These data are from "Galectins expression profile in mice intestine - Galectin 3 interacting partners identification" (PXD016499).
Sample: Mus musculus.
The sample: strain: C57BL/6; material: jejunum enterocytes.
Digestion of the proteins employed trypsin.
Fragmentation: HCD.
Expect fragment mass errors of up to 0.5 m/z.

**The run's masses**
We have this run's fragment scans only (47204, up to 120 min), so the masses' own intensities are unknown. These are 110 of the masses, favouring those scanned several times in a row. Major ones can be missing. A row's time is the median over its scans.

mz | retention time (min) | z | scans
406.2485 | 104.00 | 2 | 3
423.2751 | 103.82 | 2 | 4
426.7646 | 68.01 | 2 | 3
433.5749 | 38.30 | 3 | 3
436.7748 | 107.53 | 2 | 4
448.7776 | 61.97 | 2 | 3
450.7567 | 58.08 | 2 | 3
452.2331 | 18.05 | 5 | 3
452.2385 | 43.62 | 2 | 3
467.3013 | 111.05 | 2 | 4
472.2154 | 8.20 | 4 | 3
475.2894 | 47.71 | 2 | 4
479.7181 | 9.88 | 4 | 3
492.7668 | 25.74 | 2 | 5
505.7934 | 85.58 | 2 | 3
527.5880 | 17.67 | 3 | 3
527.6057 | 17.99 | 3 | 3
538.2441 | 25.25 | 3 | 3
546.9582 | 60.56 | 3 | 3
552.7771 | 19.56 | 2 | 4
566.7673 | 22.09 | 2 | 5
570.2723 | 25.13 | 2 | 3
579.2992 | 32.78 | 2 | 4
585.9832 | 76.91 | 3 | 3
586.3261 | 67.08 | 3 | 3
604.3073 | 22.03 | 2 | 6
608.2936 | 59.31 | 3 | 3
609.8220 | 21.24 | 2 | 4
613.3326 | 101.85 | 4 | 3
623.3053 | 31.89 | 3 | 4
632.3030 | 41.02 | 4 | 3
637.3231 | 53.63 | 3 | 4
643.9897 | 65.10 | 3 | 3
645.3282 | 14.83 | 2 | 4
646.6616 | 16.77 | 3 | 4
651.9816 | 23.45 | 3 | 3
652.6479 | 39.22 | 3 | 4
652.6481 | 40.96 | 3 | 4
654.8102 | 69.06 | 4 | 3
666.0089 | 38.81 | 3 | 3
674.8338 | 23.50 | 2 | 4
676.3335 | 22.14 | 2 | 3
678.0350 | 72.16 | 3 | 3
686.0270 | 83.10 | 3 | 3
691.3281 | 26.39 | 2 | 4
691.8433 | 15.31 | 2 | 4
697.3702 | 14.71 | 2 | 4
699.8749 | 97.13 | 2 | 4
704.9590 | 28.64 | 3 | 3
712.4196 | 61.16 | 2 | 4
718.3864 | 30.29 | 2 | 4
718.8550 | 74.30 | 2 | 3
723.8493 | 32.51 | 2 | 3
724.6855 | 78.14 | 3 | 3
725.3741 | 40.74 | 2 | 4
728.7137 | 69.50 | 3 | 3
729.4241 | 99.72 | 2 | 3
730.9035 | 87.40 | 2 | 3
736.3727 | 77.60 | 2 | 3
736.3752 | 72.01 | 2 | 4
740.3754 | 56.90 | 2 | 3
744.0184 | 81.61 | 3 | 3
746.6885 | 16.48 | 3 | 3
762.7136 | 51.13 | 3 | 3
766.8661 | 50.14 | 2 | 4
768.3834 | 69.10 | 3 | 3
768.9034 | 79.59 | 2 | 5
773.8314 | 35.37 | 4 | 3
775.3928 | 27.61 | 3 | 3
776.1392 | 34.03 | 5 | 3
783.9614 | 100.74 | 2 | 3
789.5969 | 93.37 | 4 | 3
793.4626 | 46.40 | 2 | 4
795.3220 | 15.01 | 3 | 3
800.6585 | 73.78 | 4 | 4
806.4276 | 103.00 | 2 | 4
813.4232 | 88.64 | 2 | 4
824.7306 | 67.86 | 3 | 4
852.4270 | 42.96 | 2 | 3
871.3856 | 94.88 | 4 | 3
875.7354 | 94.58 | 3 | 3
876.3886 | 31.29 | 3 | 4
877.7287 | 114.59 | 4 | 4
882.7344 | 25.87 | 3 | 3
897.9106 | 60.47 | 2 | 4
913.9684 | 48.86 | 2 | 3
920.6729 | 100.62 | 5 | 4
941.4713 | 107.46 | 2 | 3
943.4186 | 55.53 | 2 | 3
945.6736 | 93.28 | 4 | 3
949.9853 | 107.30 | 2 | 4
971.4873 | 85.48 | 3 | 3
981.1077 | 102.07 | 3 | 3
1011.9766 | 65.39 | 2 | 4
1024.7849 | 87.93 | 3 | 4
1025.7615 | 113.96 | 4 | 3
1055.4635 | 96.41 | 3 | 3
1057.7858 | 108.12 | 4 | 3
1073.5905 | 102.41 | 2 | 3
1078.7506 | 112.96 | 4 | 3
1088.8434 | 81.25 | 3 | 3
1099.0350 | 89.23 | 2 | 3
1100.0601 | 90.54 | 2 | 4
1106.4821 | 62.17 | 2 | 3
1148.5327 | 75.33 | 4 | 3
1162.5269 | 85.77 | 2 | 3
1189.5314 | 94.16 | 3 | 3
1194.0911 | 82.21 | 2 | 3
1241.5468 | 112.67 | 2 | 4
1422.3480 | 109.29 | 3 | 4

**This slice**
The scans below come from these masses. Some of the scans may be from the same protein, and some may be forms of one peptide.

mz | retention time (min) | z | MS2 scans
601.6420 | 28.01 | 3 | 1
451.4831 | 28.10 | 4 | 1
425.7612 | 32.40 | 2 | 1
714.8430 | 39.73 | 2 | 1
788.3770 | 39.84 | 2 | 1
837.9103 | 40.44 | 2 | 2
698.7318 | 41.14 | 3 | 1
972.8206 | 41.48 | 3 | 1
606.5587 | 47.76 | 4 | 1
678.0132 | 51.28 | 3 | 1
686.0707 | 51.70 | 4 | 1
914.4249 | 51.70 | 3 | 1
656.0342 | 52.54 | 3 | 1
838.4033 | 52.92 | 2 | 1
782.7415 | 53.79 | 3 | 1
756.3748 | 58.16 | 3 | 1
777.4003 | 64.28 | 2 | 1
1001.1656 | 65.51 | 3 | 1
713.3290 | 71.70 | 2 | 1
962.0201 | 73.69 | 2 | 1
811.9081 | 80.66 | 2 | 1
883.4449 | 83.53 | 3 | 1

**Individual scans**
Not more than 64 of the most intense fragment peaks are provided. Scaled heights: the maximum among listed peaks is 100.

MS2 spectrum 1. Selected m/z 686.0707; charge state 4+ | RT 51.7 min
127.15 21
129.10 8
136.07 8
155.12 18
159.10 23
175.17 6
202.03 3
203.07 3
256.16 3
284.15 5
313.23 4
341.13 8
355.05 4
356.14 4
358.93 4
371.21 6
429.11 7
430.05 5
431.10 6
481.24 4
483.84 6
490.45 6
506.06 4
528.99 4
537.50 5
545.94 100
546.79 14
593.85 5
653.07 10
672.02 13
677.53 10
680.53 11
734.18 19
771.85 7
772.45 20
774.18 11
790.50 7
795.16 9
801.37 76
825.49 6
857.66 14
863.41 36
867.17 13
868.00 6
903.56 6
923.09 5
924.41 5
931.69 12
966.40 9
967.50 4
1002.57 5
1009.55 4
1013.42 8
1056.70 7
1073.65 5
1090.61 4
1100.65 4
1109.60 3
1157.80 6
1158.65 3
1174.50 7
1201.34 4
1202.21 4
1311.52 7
Top hit: GPWSDSSYEWNKVDPYEREQLR
Assignment confidence: almost certain
From: Calpain-1 catalytic subunit (Capn1, O35350)
Explained peaks:
175.17	y1
1090.61	y8
545.94	y8(2+)
653.07	y10(2+)
774.18	y12(2+)
867.17	y13(2+)
931.69	y14(2+)
1013.42	y15(2+)
1056.70	y16(2+)
1157.80	y18(2+)
772.45	y18(3+)
1201.34	y19(2+)
801.37	y19(3+)
863.41	y20(3+)
155.12	b2
341.13	b3
1009.55	b9
795.16	y19-H2O(3+)
127.15	a2
313.23	a3
136.07	immonium Y
159.10	immonium W

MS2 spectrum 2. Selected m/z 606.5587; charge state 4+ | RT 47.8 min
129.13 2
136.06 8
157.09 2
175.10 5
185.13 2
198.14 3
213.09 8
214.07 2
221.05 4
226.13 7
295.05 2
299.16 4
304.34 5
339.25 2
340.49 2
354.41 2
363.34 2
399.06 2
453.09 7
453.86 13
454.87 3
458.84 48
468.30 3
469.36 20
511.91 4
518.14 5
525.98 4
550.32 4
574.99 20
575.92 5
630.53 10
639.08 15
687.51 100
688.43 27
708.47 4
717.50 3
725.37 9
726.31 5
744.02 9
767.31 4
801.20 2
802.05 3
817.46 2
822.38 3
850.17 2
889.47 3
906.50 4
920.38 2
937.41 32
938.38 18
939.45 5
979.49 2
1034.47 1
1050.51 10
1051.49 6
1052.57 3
Top hit: YYRQNPDIPQLEPSDYLRR
Assignment confidence: almost certain
From: Peroxisomal bifunctional enzyme (Ehhadh, Q9DBM2)
Explained peaks:
175.10	y1
304.34	y4(2+)
906.50	y7
453.86	y7(2+)
574.99	y9(2+)
639.08	y10(2+)
687.51	y11(2+)
458.84	y11(3+)
744.02	y12(2+)
725.37	b5
363.34	b5(2+)
822.38	b6
937.41	b7
469.36	b7(2+)
1050.51	b8
525.98	b8(2+)
889.47	y7-NH3
920.38	b7-NH3
299.16	a2
726.31	b5 13C
938.38	b7 13C
1051.49	b8 13C

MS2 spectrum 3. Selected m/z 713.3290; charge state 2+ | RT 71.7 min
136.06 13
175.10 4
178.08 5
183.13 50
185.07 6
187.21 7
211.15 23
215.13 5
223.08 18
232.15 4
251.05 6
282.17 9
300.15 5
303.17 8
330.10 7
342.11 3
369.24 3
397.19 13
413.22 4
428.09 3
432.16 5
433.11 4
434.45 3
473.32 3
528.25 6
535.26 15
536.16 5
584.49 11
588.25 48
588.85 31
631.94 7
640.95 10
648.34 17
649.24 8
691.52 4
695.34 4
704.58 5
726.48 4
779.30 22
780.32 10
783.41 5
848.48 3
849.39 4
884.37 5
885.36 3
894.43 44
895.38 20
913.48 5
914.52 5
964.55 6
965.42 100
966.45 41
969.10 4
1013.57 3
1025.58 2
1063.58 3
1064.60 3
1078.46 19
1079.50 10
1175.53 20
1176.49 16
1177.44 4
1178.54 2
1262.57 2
Top hit: YSPIADMLCEAGR
Assignment confidence: highly likely
From: Peroxisomal bifunctional enzyme (Ehhadh, Q9DBM2)
Explained peaks:
175.10	y1
232.15	y2
303.17	y3
432.16	y4
535.26	y5
648.34	y6
779.30	y7
894.43	y8
965.42	y9
1078.46	y10
1175.53	y11
588.25	y11(2+)
1262.57	y12
631.94	y12(2+)
251.05	b2
215.13	y2-NH3
330.10	b3-H2O
223.08	a2
536.16	y5 13C
649.24	y6 13C
780.32	y7 13C
895.38	y8 13C
966.45	y9 13C
1079.50	y10 13C

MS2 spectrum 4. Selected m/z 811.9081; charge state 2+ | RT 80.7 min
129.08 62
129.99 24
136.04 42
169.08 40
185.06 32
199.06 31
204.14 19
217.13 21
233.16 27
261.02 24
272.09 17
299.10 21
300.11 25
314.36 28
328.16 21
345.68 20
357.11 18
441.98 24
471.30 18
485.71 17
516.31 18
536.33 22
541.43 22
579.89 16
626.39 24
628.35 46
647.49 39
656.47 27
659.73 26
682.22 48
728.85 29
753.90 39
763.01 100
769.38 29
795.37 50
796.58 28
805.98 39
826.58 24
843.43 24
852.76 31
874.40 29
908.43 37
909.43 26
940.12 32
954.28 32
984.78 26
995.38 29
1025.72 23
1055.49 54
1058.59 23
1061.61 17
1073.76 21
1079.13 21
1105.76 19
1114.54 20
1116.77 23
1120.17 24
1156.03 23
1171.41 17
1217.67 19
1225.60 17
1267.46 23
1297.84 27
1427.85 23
Top hit: no peptide assigned

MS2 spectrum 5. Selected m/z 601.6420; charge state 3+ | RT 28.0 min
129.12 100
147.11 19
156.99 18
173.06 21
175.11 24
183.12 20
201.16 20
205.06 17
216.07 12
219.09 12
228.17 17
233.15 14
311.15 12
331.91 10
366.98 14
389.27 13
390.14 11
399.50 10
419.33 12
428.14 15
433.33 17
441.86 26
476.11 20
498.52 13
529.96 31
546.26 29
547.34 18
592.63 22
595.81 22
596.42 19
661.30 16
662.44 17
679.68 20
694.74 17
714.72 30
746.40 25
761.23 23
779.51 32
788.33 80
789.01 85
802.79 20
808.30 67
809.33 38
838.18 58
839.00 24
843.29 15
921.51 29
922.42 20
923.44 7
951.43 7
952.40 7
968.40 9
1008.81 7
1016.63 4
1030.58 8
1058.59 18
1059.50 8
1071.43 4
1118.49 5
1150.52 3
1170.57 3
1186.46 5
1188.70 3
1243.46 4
Top hit: KVFANGQHLFDFSHR
Assignment confidence: almost certain
From: Galectin-4 (Lgals4, Q8K419)
Explained peaks:
175.11	y1
546.26	y4
661.30	y5
808.30	y6
921.51	y7
1058.59	y8
529.96	y8(2+)
1186.46	y9
1243.46	y10
679.68	y11(2+)
714.72	y12(2+)
788.33	y13(2+)
838.18	y14(2+)
228.17	b2
441.86	b8(2+)
498.52	b9(2+)
746.40	b13(2+)
779.51	y13-H2O(2+)
595.81	parent-H2O(3+)
809.33	y6 13C
922.42	y7 13C
1059.50	y8 13C

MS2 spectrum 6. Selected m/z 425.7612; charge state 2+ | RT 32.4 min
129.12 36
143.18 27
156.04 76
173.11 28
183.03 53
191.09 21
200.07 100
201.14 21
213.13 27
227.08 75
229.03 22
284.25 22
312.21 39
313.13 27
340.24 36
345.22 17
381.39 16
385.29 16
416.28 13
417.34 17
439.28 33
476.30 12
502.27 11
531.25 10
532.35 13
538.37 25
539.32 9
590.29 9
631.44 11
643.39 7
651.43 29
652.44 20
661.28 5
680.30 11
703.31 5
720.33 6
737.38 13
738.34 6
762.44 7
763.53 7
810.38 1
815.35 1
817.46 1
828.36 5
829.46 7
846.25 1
Top hit: KAISYIR
Assignment confidence: more likely than not
From: Geranylgeranyl transferase type-1 subunit beta (Pggt1b, Q8BUY9), if the peptide is right
Explained peaks:
538.37	y4
651.43	y5
200.07	b2
183.03	b2-NH3
539.32	y4 13C

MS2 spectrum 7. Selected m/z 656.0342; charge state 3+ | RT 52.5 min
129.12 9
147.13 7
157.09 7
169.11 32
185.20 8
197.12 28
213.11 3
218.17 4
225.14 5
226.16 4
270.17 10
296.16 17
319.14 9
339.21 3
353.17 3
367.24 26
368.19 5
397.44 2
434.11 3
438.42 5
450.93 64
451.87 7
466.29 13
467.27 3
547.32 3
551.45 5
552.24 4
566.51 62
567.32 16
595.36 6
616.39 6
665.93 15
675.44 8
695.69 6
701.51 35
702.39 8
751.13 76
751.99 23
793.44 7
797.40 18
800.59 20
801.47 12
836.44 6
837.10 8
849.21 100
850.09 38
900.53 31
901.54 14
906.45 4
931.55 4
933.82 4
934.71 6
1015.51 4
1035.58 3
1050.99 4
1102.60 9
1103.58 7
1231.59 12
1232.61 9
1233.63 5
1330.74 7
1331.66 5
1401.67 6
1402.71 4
Top hit: VGIPVVAVESDPKQLDTAK
Assignment confidence: almost certain
From: Peroxisomal bifunctional enzyme (Ehhadh, Q9DBM2)
Explained peaks:
147.13	y1
218.17	y2
319.14	y3
434.11	y4
675.44	y6
900.53	y8
450.93	y8(2+)
1015.51	y9
1102.60	y10
1231.59	y11
616.39	y11(2+)
1330.74	y12
665.93	y12(2+)
1401.67	y13
701.51	y13(2+)
751.13	y14(2+)
800.59	y15(2+)
849.21	y16(2+)
566.51	y16(3+)
157.09	b2
270.17	b3
367.24	b4
466.29	b5
129.12	a2 or y1-H2O
368.19	b4 13C
901.54	y8 13C
1103.58	y10 13C
1232.61	y11 13C
1331.66	y12 13C

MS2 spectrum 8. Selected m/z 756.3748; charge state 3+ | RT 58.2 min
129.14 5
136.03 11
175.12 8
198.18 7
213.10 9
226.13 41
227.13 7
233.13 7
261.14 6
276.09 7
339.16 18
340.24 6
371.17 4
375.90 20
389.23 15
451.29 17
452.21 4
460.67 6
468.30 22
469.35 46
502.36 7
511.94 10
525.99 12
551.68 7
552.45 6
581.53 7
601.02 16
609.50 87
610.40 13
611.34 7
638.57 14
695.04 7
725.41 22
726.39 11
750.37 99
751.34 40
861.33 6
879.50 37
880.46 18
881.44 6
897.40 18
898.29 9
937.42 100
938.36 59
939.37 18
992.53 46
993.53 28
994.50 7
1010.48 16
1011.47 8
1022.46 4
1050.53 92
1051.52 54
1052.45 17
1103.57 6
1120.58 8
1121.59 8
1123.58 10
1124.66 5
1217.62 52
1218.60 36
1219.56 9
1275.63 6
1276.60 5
Compared with scan 2, the neutral mass is about 156.10 Da lighter. The peaks in common include scan 2's b5, b7, b7(2+), b8, b8(2+) and y1. Shifted by that mass, divided by the ion's charge: that scan's y4(2+) to 226.13 (y3(2+) here), y7 to 750.37 (y6 here), y7(2+) to 375.90 (y6(2+) here), y11(2+) to 609.50 (y10(2+) here).
Top hit: YYRQNPDIPQLEPSDYLR
Assignment confidence: almost certain
From: Peroxisomal bifunctional enzyme (Ehhadh, Q9DBM2)
Explained peaks:
175.12	y1
451.29	y3
226.13	y3(2+)
750.37	y6
375.90	y6(2+)
879.50	y7
992.53	y8
1120.58	y9
1217.62	y10
609.50	y10(2+)
611.34	b4
725.41	b5
937.42	b7
469.35	b7(2+)
1050.53	b8
525.99	b8(2+)
1275.63	b10
638.57	b10(2+)
695.04	b11(2+)
1103.57	y9-NH3
136.03	immonium Y
452.21	y3 13C
726.39	b5 13C
751.34	y6 13C
880.46	y7 13C
938.36	b7 13C
993.53	y8 13C
1051.52	b8 13C
1218.60	y10 13C
1276.60	b10 13C

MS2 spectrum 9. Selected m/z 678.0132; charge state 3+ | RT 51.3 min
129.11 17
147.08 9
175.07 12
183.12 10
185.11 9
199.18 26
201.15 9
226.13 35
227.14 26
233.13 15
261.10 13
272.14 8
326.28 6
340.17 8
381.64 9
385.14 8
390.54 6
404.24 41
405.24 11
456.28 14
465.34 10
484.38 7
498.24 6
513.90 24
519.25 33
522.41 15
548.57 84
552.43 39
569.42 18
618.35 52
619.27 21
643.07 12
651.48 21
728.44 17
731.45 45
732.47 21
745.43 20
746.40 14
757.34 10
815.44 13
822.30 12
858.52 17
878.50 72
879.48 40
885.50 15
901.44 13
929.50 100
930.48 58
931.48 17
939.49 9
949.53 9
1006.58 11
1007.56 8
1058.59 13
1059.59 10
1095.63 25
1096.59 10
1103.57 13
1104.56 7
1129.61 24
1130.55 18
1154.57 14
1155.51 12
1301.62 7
Top hit: RPTELMSNPQFIVDGATR
Assignment confidence: almost certain
From: Calpain-1 catalytic subunit (Capn1, O35350)
Explained peaks:
175.07	y1
404.24	y4
519.25	y5
618.35	y6
731.45	y7
878.50	y8
1006.58	y9
1103.57	y10
552.43	y10(2+)
484.38	b4
728.44	b6
815.44	b7
465.34	b8(2+)
513.90	b9(2+)
1154.57	b10
1301.62	b11
651.48	b11(2+)
757.34	b13(2+)
129.11	a1
226.13	a2
901.44	a8
456.28	a4 or b8-H2O(2+)
929.50	b8 or b17(2+)
405.24	y4 13C
619.27	y6 13C
732.47	y7 13C
879.48	y8 13C
1007.56	y9 13C
1104.56	y10 13C
1155.51	b10 13C

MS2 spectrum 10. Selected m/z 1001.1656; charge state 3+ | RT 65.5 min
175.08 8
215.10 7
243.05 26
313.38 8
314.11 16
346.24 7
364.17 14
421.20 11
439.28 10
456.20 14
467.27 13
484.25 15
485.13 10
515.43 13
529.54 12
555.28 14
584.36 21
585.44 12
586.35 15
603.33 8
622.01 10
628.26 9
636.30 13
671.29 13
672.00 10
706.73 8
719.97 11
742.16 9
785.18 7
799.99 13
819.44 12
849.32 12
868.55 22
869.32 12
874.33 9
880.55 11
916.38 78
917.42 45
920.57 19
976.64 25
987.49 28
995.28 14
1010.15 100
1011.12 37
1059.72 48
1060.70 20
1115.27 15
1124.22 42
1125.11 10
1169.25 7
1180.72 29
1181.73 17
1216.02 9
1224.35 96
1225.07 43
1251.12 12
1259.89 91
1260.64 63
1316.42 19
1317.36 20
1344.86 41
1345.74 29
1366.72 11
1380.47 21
Top hit: GGQAGLASLEVPWHPGSAETQTQDQPALR
Assignment confidence: almost certain
From: Sesquipedalian-1 (Pheta1, Q8BH49)
Explained peaks:
175.08	y1
456.20	y4
584.36	y5
799.99	y15(2+)
868.55	y16(2+)
1010.15	y18(2+)
1059.72	y19(2+)
706.73	y19(3+)
1124.22	y20(2+)
1180.72	y21(2+)
1224.35	y22(2+)
1259.89	y23(2+)
1316.42	y24(2+)
1344.86	y25(2+)
1380.47	y26(2+)
920.57	y26(3+)
243.05	b3
314.11	b4
484.25	b6
555.28	b7
439.28	y4-NH3
467.27	b6-NH3
215.10	a3
995.28	parent-H2O(3+)

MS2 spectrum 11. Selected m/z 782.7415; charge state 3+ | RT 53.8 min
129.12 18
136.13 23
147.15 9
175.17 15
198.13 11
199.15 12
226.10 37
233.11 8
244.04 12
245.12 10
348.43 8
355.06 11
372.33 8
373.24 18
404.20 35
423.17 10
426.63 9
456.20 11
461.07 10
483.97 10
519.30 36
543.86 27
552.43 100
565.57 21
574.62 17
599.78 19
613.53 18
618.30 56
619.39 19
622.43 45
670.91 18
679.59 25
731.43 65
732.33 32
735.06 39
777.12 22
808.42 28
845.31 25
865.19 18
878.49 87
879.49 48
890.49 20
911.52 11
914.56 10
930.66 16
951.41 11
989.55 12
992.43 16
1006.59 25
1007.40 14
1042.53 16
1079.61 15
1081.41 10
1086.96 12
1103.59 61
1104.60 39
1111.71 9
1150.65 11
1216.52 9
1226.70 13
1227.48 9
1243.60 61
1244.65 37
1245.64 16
Against scan 9, this peptide measures about 314.18 Da heavier. The peaks in common include that scan's y4, y5, y6, y7, y8, y9, y10 and y10(2+). Moved by the same mass, divided by the ion's charge: that scan's b6 to 1042.53 (b8 here), b8(2+) to 622.43 (b10(2+) here), b9(2+) to 670.91 (b11(2+) here), b11(2+) to 808.42 (b13(2+) here), b13(2+) to 914.56 (b15(2+) here).
Top hit: WKRPTELMSNPQFIVDGATR
Assignment confidence: almost certain
From: Calpain-1 catalytic subunit (Capn1, O35350)
Explained peaks:
175.17	y1
404.20	y4
519.30	y5
618.30	y6
731.43	y7
878.49	y8
1006.59	y9
1103.59	y10
552.43	y10(2+)
911.52	b7
456.20	b7(2+)
1042.53	b8
565.57	b9(2+)
1243.60	b10
622.43	b10(2+)
670.91	b11(2+)
735.06	b12(2+)
808.42	b13(2+)
865.19	b14(2+)
914.56	b15(2+)
989.55	y9-NH3
613.53	b10-H2O(2+)
619.39	y6 13C
732.33	y7 13C
879.49	y8 13C
1007.40	y9 13C
1104.60	y10 13C
1244.65	b10 13C

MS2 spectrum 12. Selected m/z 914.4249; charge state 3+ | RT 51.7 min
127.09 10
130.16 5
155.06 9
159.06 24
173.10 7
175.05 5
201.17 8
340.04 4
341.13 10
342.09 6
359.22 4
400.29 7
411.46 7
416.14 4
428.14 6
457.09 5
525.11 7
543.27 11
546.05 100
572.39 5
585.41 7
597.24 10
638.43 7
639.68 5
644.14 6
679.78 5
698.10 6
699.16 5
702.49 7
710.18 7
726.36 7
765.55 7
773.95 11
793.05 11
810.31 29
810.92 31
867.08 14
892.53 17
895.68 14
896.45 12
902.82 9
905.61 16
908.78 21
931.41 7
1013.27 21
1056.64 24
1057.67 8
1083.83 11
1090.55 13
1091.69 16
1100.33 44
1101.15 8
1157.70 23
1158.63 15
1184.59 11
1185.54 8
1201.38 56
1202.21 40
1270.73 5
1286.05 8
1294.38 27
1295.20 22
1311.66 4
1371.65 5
Same neutral mass as scan 1, in a different charge state and at about the same time. The peaks in common include scan 1's y8(2+), y12(2+), y13(2+), y14(2+), y15(2+), y16(2+), y18(2+) and y19(2+).
Top hit: GPWSDSSYEWNKVDPYEREQLR
Assignment confidence: almost certain
From: Calpain-1 catalytic subunit (Capn1, O35350)
Explained peaks:
175.05	y1
416.14	y3
1090.55	y8
546.05	y8(2+)
773.95	y12(2+)
867.08	y13(2+)
931.41	y14(2+)
1013.27	y15(2+)
1056.64	y16(2+)
1100.33	y17(2+)
1157.70	y18(2+)
1201.38	y19(2+)
1294.38	y20(2+)
895.68	y21(3+)
155.06	b2
341.13	b3
428.14	b4
543.27	b5
525.11	b5-H2O
127.09	a2
400.29	a4
908.78	parent-H2O(3+)
159.06	immonium W

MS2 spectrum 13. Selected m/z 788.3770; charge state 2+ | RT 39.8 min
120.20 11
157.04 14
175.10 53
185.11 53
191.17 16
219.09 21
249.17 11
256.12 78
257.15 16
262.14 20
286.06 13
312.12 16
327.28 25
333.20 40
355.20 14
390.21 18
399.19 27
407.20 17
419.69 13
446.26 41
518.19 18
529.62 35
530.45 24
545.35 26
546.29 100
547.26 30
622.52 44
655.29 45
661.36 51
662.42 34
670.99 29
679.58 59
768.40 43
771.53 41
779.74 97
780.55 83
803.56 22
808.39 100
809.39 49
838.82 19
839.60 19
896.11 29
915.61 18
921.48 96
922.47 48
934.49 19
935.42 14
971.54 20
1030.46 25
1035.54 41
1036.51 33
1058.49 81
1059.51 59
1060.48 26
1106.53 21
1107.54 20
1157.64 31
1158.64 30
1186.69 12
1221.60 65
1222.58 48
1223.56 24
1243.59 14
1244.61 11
Against scan 5, the neutral mass is about 227.16 Da lighter. Shared peaks include that scan's y4, y5, y6, y7, y8, y9, y10 and y11(2+).
Top hit: FANGQHLFDFSHR
Assignment confidence: almost certain
From: Galectin-4 (Lgals4, Q8K419)
Explained peaks:
175.10	y1
312.12	y2
399.19	y3
546.29	y4
661.36	y5
808.39	y6
921.48	y7
1058.49	y8
1186.69	y9
1243.59	y10
622.52	y10(2+)
679.58	y11(2+)
219.09	b2
333.20	b3
390.21	b4
518.19	b5
655.29	b6
768.40	b7
1030.46	b9
157.04	y1-H2O
191.17	a2
779.74	parent-H2O(2+)
547.26	y4 13C
809.39	y6 13C
922.47	y7 13C
1059.51	y8 13C
1244.61	y10 13C

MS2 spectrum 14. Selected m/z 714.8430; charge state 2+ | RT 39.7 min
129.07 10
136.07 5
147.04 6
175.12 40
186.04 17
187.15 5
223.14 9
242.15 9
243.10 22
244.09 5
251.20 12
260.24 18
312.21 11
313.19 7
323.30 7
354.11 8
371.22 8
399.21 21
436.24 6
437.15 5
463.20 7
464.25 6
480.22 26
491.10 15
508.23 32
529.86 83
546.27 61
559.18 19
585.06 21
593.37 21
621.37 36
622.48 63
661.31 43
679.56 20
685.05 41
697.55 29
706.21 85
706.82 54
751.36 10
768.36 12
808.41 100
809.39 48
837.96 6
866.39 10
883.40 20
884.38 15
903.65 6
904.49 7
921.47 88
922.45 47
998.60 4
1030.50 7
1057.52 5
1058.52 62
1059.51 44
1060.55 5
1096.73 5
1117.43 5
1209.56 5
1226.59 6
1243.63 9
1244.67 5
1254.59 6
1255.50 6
Against scan 13, the neutral mass is about 147.07 Da lighter. The peaks in common include that scan's y4, y5, y6, y7, y8, y10, y10(2+) and y11(2+). Moved by the same mass: scan 13's b3 to 186.04 (b2 here), b4 to 243.10 (b3 here), b5 to 371.22 (b4 here), b6 to 508.23 (b5 here), b7 to 621.37 (b6 here).
Top hit: ANGQHLFDFSHR
Assignment confidence: almost certain
From: Galectin-4 (Lgals4, Q8K419)
Explained peaks:
175.12	y1
312.21	y2
399.21	y3
546.27	y4
661.31	y5
808.41	y6
921.47	y7
1058.52	y8
529.86	y8(2+)
1243.63	y10
622.48	y10(2+)
679.56	y11(2+)
186.04	b2
243.10	b3
371.22	b4
508.23	b5
621.37	b6
768.36	b7
883.40	b8
1030.50	b9
1117.43	b10
559.18	b10(2+)
1254.59	b11
904.49	y7-NH3
354.11	b4-NH3
491.10	b5-NH3
751.36	b7-NH3
866.39	b8-NH3
480.22	a5
706.21	parent-H2O(2+)
706.82	parent-NH3(2+)
809.39	y6 13C
922.45	y7 13C
1059.51	y8 13C
1244.67	y10 13C
1255.50	b11 13C

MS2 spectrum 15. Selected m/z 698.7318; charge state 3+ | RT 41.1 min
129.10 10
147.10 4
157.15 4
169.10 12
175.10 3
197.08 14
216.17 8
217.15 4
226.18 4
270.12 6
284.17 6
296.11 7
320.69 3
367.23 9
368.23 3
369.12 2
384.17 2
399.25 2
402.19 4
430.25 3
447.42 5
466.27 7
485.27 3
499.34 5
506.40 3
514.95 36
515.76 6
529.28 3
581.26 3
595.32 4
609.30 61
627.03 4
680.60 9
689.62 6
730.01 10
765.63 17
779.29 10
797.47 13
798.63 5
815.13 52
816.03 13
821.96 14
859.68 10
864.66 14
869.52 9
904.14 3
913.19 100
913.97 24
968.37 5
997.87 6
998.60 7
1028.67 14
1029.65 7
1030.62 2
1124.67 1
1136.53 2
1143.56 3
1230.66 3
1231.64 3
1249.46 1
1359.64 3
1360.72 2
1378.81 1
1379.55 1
Relative to scan 7, the neutral mass is about 128.09 Da heavier. The peaks in common include that scan's b2, b3, b4, b5 and y1. Shifted by that mass, divided by the ion's charge: scan 7's y3 to 447.42 (y4 here), y8 to 1028.67 (y9 here), y8(2+) to 514.95 (y9(2+) here), y9 to 1143.56 (y10 here), y10 to 1230.66 (y11 here).
Top hit: VGIPVVAVESDPKQLDTAKK
Assignment confidence: almost certain
From: Peroxisomal bifunctional enzyme (Ehhadh, Q9DBM2)
Explained peaks:
147.10	y1
447.42	y4
402.19	y7(2+)
1028.67	y9
514.95	y9(2+)
1143.56	y10
1230.66	y11
1359.64	y12
680.60	y12(2+)
730.01	y13(2+)
765.63	y14(2+)
815.13	y15(2+)
913.19	y17(2+)
609.30	y17(3+)
157.15	b2
270.12	b3
367.23	b4
466.27	b5
430.25	y4-NH3
904.14	y17-H2O(2+)
129.10	a2 or y1-H2O
864.66	y16(2+) or b9
368.23	b4 13C
1029.65	y9 13C
1360.72	y12 13C

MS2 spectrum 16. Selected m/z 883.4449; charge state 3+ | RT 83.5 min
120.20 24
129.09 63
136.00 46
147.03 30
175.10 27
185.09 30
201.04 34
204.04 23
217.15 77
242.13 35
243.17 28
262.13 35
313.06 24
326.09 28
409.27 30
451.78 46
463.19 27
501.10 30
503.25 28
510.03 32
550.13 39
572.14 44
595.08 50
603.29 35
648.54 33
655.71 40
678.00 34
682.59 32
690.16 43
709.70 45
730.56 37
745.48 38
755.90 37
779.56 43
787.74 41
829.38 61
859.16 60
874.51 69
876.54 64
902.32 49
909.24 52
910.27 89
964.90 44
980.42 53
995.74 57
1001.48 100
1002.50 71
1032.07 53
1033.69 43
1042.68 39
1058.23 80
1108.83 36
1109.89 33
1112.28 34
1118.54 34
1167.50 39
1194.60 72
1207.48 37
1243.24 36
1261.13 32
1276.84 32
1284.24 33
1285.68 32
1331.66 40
Top hit: KLIEEQTFLSPGSKGSTESGYFSR
Assignment confidence: more likely than not
From: Transcription factor HIVEP3 (Hivep3, A2A884), if the peptide is right
Explained peaks:
175.10	y1
262.13	y2
409.27	y3
572.14	y4
1033.69	y9
730.56	y14(2+)
603.29	y17(3+)
242.13	b2
120.20	immonium F
136.00	immonium Y

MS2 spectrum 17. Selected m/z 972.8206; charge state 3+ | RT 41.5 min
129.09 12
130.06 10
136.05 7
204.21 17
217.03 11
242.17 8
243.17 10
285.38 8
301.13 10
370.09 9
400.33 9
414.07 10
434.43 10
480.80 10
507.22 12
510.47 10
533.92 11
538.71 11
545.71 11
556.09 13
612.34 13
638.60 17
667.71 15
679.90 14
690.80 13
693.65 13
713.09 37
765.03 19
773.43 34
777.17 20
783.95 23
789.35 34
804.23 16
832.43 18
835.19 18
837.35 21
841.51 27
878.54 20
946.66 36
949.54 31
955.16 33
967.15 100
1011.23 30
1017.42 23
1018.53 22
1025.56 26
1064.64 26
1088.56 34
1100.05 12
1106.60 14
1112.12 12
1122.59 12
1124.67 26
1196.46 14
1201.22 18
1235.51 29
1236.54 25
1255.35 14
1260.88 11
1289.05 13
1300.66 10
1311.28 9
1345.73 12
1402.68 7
Top hit: INGLENRVEVGKDQEFAIDTNGAGGQGK
Assignment confidence: almost certain
From: Filamin-B (Flnb, Q80X90)
Explained peaks:
204.21	y2
789.35	y9
1017.42	y11
1088.56	y12
1235.51	y13
804.23	y16(2+)
946.66	y19(2+)
1011.23	y20(2+)
1402.68	y27(2+)
285.38	b3
1025.56	b9
1124.67	b10
713.09	b13(2+)
777.17	b14(2+)
841.51	b15(2+)
1064.64	b19(2+)
129.09	y1-H2O
832.43	b15-H2O(2+)
878.54	b8-H2O or y25(3+)
967.15	parent-H2O(3+)
1236.54	y13 13C

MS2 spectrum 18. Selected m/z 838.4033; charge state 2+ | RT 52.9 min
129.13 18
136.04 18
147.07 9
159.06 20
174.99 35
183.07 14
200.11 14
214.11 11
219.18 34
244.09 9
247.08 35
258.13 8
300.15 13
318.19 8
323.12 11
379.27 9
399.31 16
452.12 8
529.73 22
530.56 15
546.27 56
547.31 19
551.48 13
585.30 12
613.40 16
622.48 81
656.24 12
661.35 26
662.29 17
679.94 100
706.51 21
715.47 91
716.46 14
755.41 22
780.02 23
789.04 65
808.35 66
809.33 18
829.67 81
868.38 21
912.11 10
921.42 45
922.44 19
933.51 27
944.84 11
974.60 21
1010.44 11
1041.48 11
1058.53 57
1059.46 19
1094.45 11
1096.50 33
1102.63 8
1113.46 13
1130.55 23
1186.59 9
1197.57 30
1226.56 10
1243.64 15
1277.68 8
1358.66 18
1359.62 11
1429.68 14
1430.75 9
Compared with scan 13, the neutral mass is about 100.05 Da heavier. Shared peaks include that scan's y5, y6, y7, y8, y9, y10, y10(2+) and y11(2+). Moved by the same mass: that scan's b6 to 755.41 (b7 here), b7 to 868.38 (b8 here), b9 to 1130.55 (b10 here).
Top hit: VFAN(+0.98)GQHLFDFSHR
Assignment confidence: almost certain
From: Galectin-4 (Lgals4, Q8K419)
Explained peaks:
174.99	y1
399.31	y3
546.27	y4
661.35	y5
808.35	y6
921.42	y7
1058.53	y8
529.73	y8(2+)
1186.59	y9
1243.64	y10
622.48	y10(2+)
1358.66	y11
679.94	y11(2+)
1429.68	y12
715.47	y12(2+)
789.04	y13(2+)
247.08	b2
318.19	b3
755.41	b7
868.38	b8
1130.55	b10
1277.68	b11
452.12	y7-H2O(2+)
1041.48	y8-NH3
1226.56	y10-NH3
613.40	y10-H2O(2+)
706.51	y12-H2O(2+)
780.02	y13-H2O(2+)
300.15	b3-H2O
1113.46	b10-NH3
219.18	a2
829.67	parent-H2O(2+)
547.31	y4 13C
809.33	y6 13C
922.44	y7 13C
1059.46	y8 13C
1359.62	y11 13C
1430.75	y12 13C

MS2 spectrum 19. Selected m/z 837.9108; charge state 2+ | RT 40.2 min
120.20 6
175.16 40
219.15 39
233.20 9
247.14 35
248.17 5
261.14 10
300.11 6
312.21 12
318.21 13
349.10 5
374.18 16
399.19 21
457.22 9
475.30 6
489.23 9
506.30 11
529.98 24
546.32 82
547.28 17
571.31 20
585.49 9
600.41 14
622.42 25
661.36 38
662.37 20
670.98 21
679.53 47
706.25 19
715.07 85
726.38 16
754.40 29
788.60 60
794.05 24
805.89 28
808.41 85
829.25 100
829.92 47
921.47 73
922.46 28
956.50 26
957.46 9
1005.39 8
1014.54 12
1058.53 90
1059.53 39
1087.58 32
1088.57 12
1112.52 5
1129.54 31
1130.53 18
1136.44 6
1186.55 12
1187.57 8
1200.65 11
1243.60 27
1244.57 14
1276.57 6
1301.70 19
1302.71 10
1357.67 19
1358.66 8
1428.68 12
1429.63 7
Compared with scan 18, this peptide measures about 0.98 Da lighter. Recurring here: that scan's y8, y8(2+), y9, y10, y10(2+), y11(2+), y12(2+) and y13(2+).
Top hit: VFANGQHLFDFSHR
Assignment confidence: almost certain
From: Galectin-4 (Lgals4, Q8K419)
Explained peaks:
175.16	y1
312.21	y2
399.19	y3
546.32	y4
661.36	y5
808.41	y6
921.47	y7
1058.53	y8
529.98	y8(2+)
1186.55	y9
1243.60	y10
622.42	y10(2+)
1357.67	y11
679.53	y11(2+)
1428.68	y12
715.07	y12(2+)
788.60	y13(2+)
247.14	b2
318.21	b3
489.23	b5
754.40	b7
1014.54	b9
1129.54	b10
1276.57	b11
300.11	b3-H2O
600.41	b6-NH3
1112.52	b10-NH3
219.15	a2
726.38	a7
829.25	parent-H2O(2+)
120.20	immonium F
547.28	y4 13C
662.37	y5 13C
922.46	y7 13C
1059.53	y8 13C
1130.53	b10 13C
1187.57	y9 13C
1244.57	y10 13C
1358.66	y11 13C
1429.63	y12 13C

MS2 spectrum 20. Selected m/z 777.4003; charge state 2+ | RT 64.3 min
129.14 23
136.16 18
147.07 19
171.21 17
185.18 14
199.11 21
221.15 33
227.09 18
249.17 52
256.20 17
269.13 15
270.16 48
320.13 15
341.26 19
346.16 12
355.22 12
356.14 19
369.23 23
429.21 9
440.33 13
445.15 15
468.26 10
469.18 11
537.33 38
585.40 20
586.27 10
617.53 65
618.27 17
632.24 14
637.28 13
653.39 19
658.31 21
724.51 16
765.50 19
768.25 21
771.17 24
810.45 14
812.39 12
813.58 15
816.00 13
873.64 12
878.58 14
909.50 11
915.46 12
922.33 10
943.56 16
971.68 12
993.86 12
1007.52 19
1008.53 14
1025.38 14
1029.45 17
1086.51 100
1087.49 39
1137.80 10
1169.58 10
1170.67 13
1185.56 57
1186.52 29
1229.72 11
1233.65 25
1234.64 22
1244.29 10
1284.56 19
Top hit: IGVVVGNCYGFVGNR
Assignment confidence: highly likely
From: Peroxisomal bifunctional enzyme (Ehhadh, Q9DBM2)
Explained peaks:
346.16	y3
445.15	y4
812.39	y7
915.46	y8
1029.45	y9
1086.51	y10
1185.56	y11
1284.56	y12
171.21	b2
270.16	b3
369.23	b4
468.26	b5
341.26	a4
440.33	a5
768.25	parent-H2O(2+)
136.16	immonium Y
1087.49	y10 13C
1186.52	y11 13C

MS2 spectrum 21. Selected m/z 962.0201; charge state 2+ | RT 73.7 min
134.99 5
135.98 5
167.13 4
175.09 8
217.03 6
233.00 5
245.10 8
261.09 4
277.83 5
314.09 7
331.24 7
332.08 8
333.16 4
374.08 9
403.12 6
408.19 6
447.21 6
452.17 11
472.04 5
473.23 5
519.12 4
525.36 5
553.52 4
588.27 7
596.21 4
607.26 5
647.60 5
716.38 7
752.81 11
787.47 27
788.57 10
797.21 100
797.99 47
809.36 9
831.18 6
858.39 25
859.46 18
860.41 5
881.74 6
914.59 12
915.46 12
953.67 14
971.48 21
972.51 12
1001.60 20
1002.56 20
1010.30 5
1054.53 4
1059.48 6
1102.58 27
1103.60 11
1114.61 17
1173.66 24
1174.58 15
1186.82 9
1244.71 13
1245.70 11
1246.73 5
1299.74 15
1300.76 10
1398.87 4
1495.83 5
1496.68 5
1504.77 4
Top hit: LCNPPVNAISPTVITEVR
Assignment confidence: highly likely
From: Peroxisomal bifunctional enzyme (Ehhadh, Q9DBM2)
Explained peaks:
175.09	y1
403.12	y3
716.38	y6
914.59	y8
1001.60	y9
1114.61	y10
1299.74	y12
1398.87	y13
1495.83	y14
797.21	y15(2+)
217.03	b2
331.24	b3
525.36	b5
809.36	b8
314.09	b3-NH3
607.26	b6-NH3
1300.76	y12 13C
1496.68	y14 13C

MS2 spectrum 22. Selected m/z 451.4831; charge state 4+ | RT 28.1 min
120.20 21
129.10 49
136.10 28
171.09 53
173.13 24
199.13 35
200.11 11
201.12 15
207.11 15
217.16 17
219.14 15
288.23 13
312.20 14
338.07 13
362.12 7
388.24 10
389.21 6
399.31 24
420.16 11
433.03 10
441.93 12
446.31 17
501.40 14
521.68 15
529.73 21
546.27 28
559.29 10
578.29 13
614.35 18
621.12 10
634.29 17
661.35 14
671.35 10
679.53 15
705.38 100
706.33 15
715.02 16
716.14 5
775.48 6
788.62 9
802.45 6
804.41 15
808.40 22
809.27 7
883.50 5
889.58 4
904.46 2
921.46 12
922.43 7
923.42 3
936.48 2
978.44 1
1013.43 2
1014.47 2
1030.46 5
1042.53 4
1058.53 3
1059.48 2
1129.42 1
The same neutral mass as scan 5, at another charge and at about the same time. Shared peaks include scan 5's y5, y6, y7, y8, y8(2+), y11(2+), y12(2+) and y13(2+).
Top hit: KVFANGQHLFDFSHR
Assignment confidence: almost certain
From: Galectin-4 (Lgals4, Q8K419)
Explained peaks:
312.20	y2
399.31	y3
546.27	y4
661.35	y5
808.40	y6
921.46	y7
1058.53	y8
529.73	y8(2+)
679.53	y11(2+)
715.02	y12(2+)
788.62	y13(2+)
559.29	y14(3+)
446.31	b4
441.93	b8(2+)
420.16	b11(3+)
904.46	y7-NH3
120.20	immonium F
809.27	y6 13C
922.43	y7 13C
1059.48	y8 13C

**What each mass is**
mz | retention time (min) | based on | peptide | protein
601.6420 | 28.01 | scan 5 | KVFANGQHLFDFSHR | Lgals4
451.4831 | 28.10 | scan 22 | KVFANGQHLFDFSHR | Lgals4
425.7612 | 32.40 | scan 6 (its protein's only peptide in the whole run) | KAISYIR (uncertain) | Pggt1b, if the peptide is right (rests on one peptide)
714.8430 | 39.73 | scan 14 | ANGQHLFDFSHR | Lgals4
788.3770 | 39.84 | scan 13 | FANGQHLFDFSHR | Lgals4
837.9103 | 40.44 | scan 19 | VFANGQHLFDFSHR | Lgals4
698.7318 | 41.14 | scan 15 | VGIPVVAVESDPKQLDTAKK | Ehhadh
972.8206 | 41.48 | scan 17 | INGLENRVEVGKDQEFAIDTNGAGGQGK | Flnb
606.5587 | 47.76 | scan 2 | YYRQNPDIPQLEPSDYLRR | Ehhadh
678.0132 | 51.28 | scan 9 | RPTELMSNPQFIVDGATR | Capn1
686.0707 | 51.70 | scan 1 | GPWSDSSYEWNKVDPYEREQLR | Capn1
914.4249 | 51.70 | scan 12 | GPWSDSSYEWNKVDPYEREQLR | Capn1
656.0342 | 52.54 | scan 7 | VGIPVVAVESDPKQLDTAK | Ehhadh
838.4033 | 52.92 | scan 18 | VFAN(+0.98)GQHLFDFSHR | Lgals4
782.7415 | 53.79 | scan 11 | WKRPTELMSNPQFIVDGATR | Capn1
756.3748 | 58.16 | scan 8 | YYRQNPDIPQLEPSDYLR | Ehhadh
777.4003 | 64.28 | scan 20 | IGVVVGNCYGFVGNR | Ehhadh
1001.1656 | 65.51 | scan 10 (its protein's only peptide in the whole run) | GGQAGLASLEVPWHPGSAETQTQDQPALR | Pheta1 (rests on one peptide)
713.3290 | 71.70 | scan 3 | YSPIADMLCEAGR | Ehhadh
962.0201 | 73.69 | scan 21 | LCNPPVNAISPTVITEVR | Ehhadh
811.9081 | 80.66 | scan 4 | unknown | -
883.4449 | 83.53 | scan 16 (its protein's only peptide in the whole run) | KLIEEQTFLSPGSKGSTESGYFSR (uncertain) | Hivep3, if the peptide is right (rests on one peptide)

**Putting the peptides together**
- Scans 1, 9, 11 and 12: 3 peptides of Calpain-1 catalytic subunit (Capn1, O35350). These scans cover residues 85-104 and 305-326 of its 713 residues.
- Scans 2, 3, 7, 8, 15, 20 and 21: 7 peptides of Peroxisomal bifunctional enzyme (Ehhadh, Q9DBM2). These scans cover residues 16-33, 317-336, 464-478, 553-565 and 677-695 of its 718 residues.
- Scans 5, 13, 14, 18, 19 and 22: 4 peptides of Galectin-4 (Lgals4, Q8K419). These scans cover residues 289-303 of its 326 residues.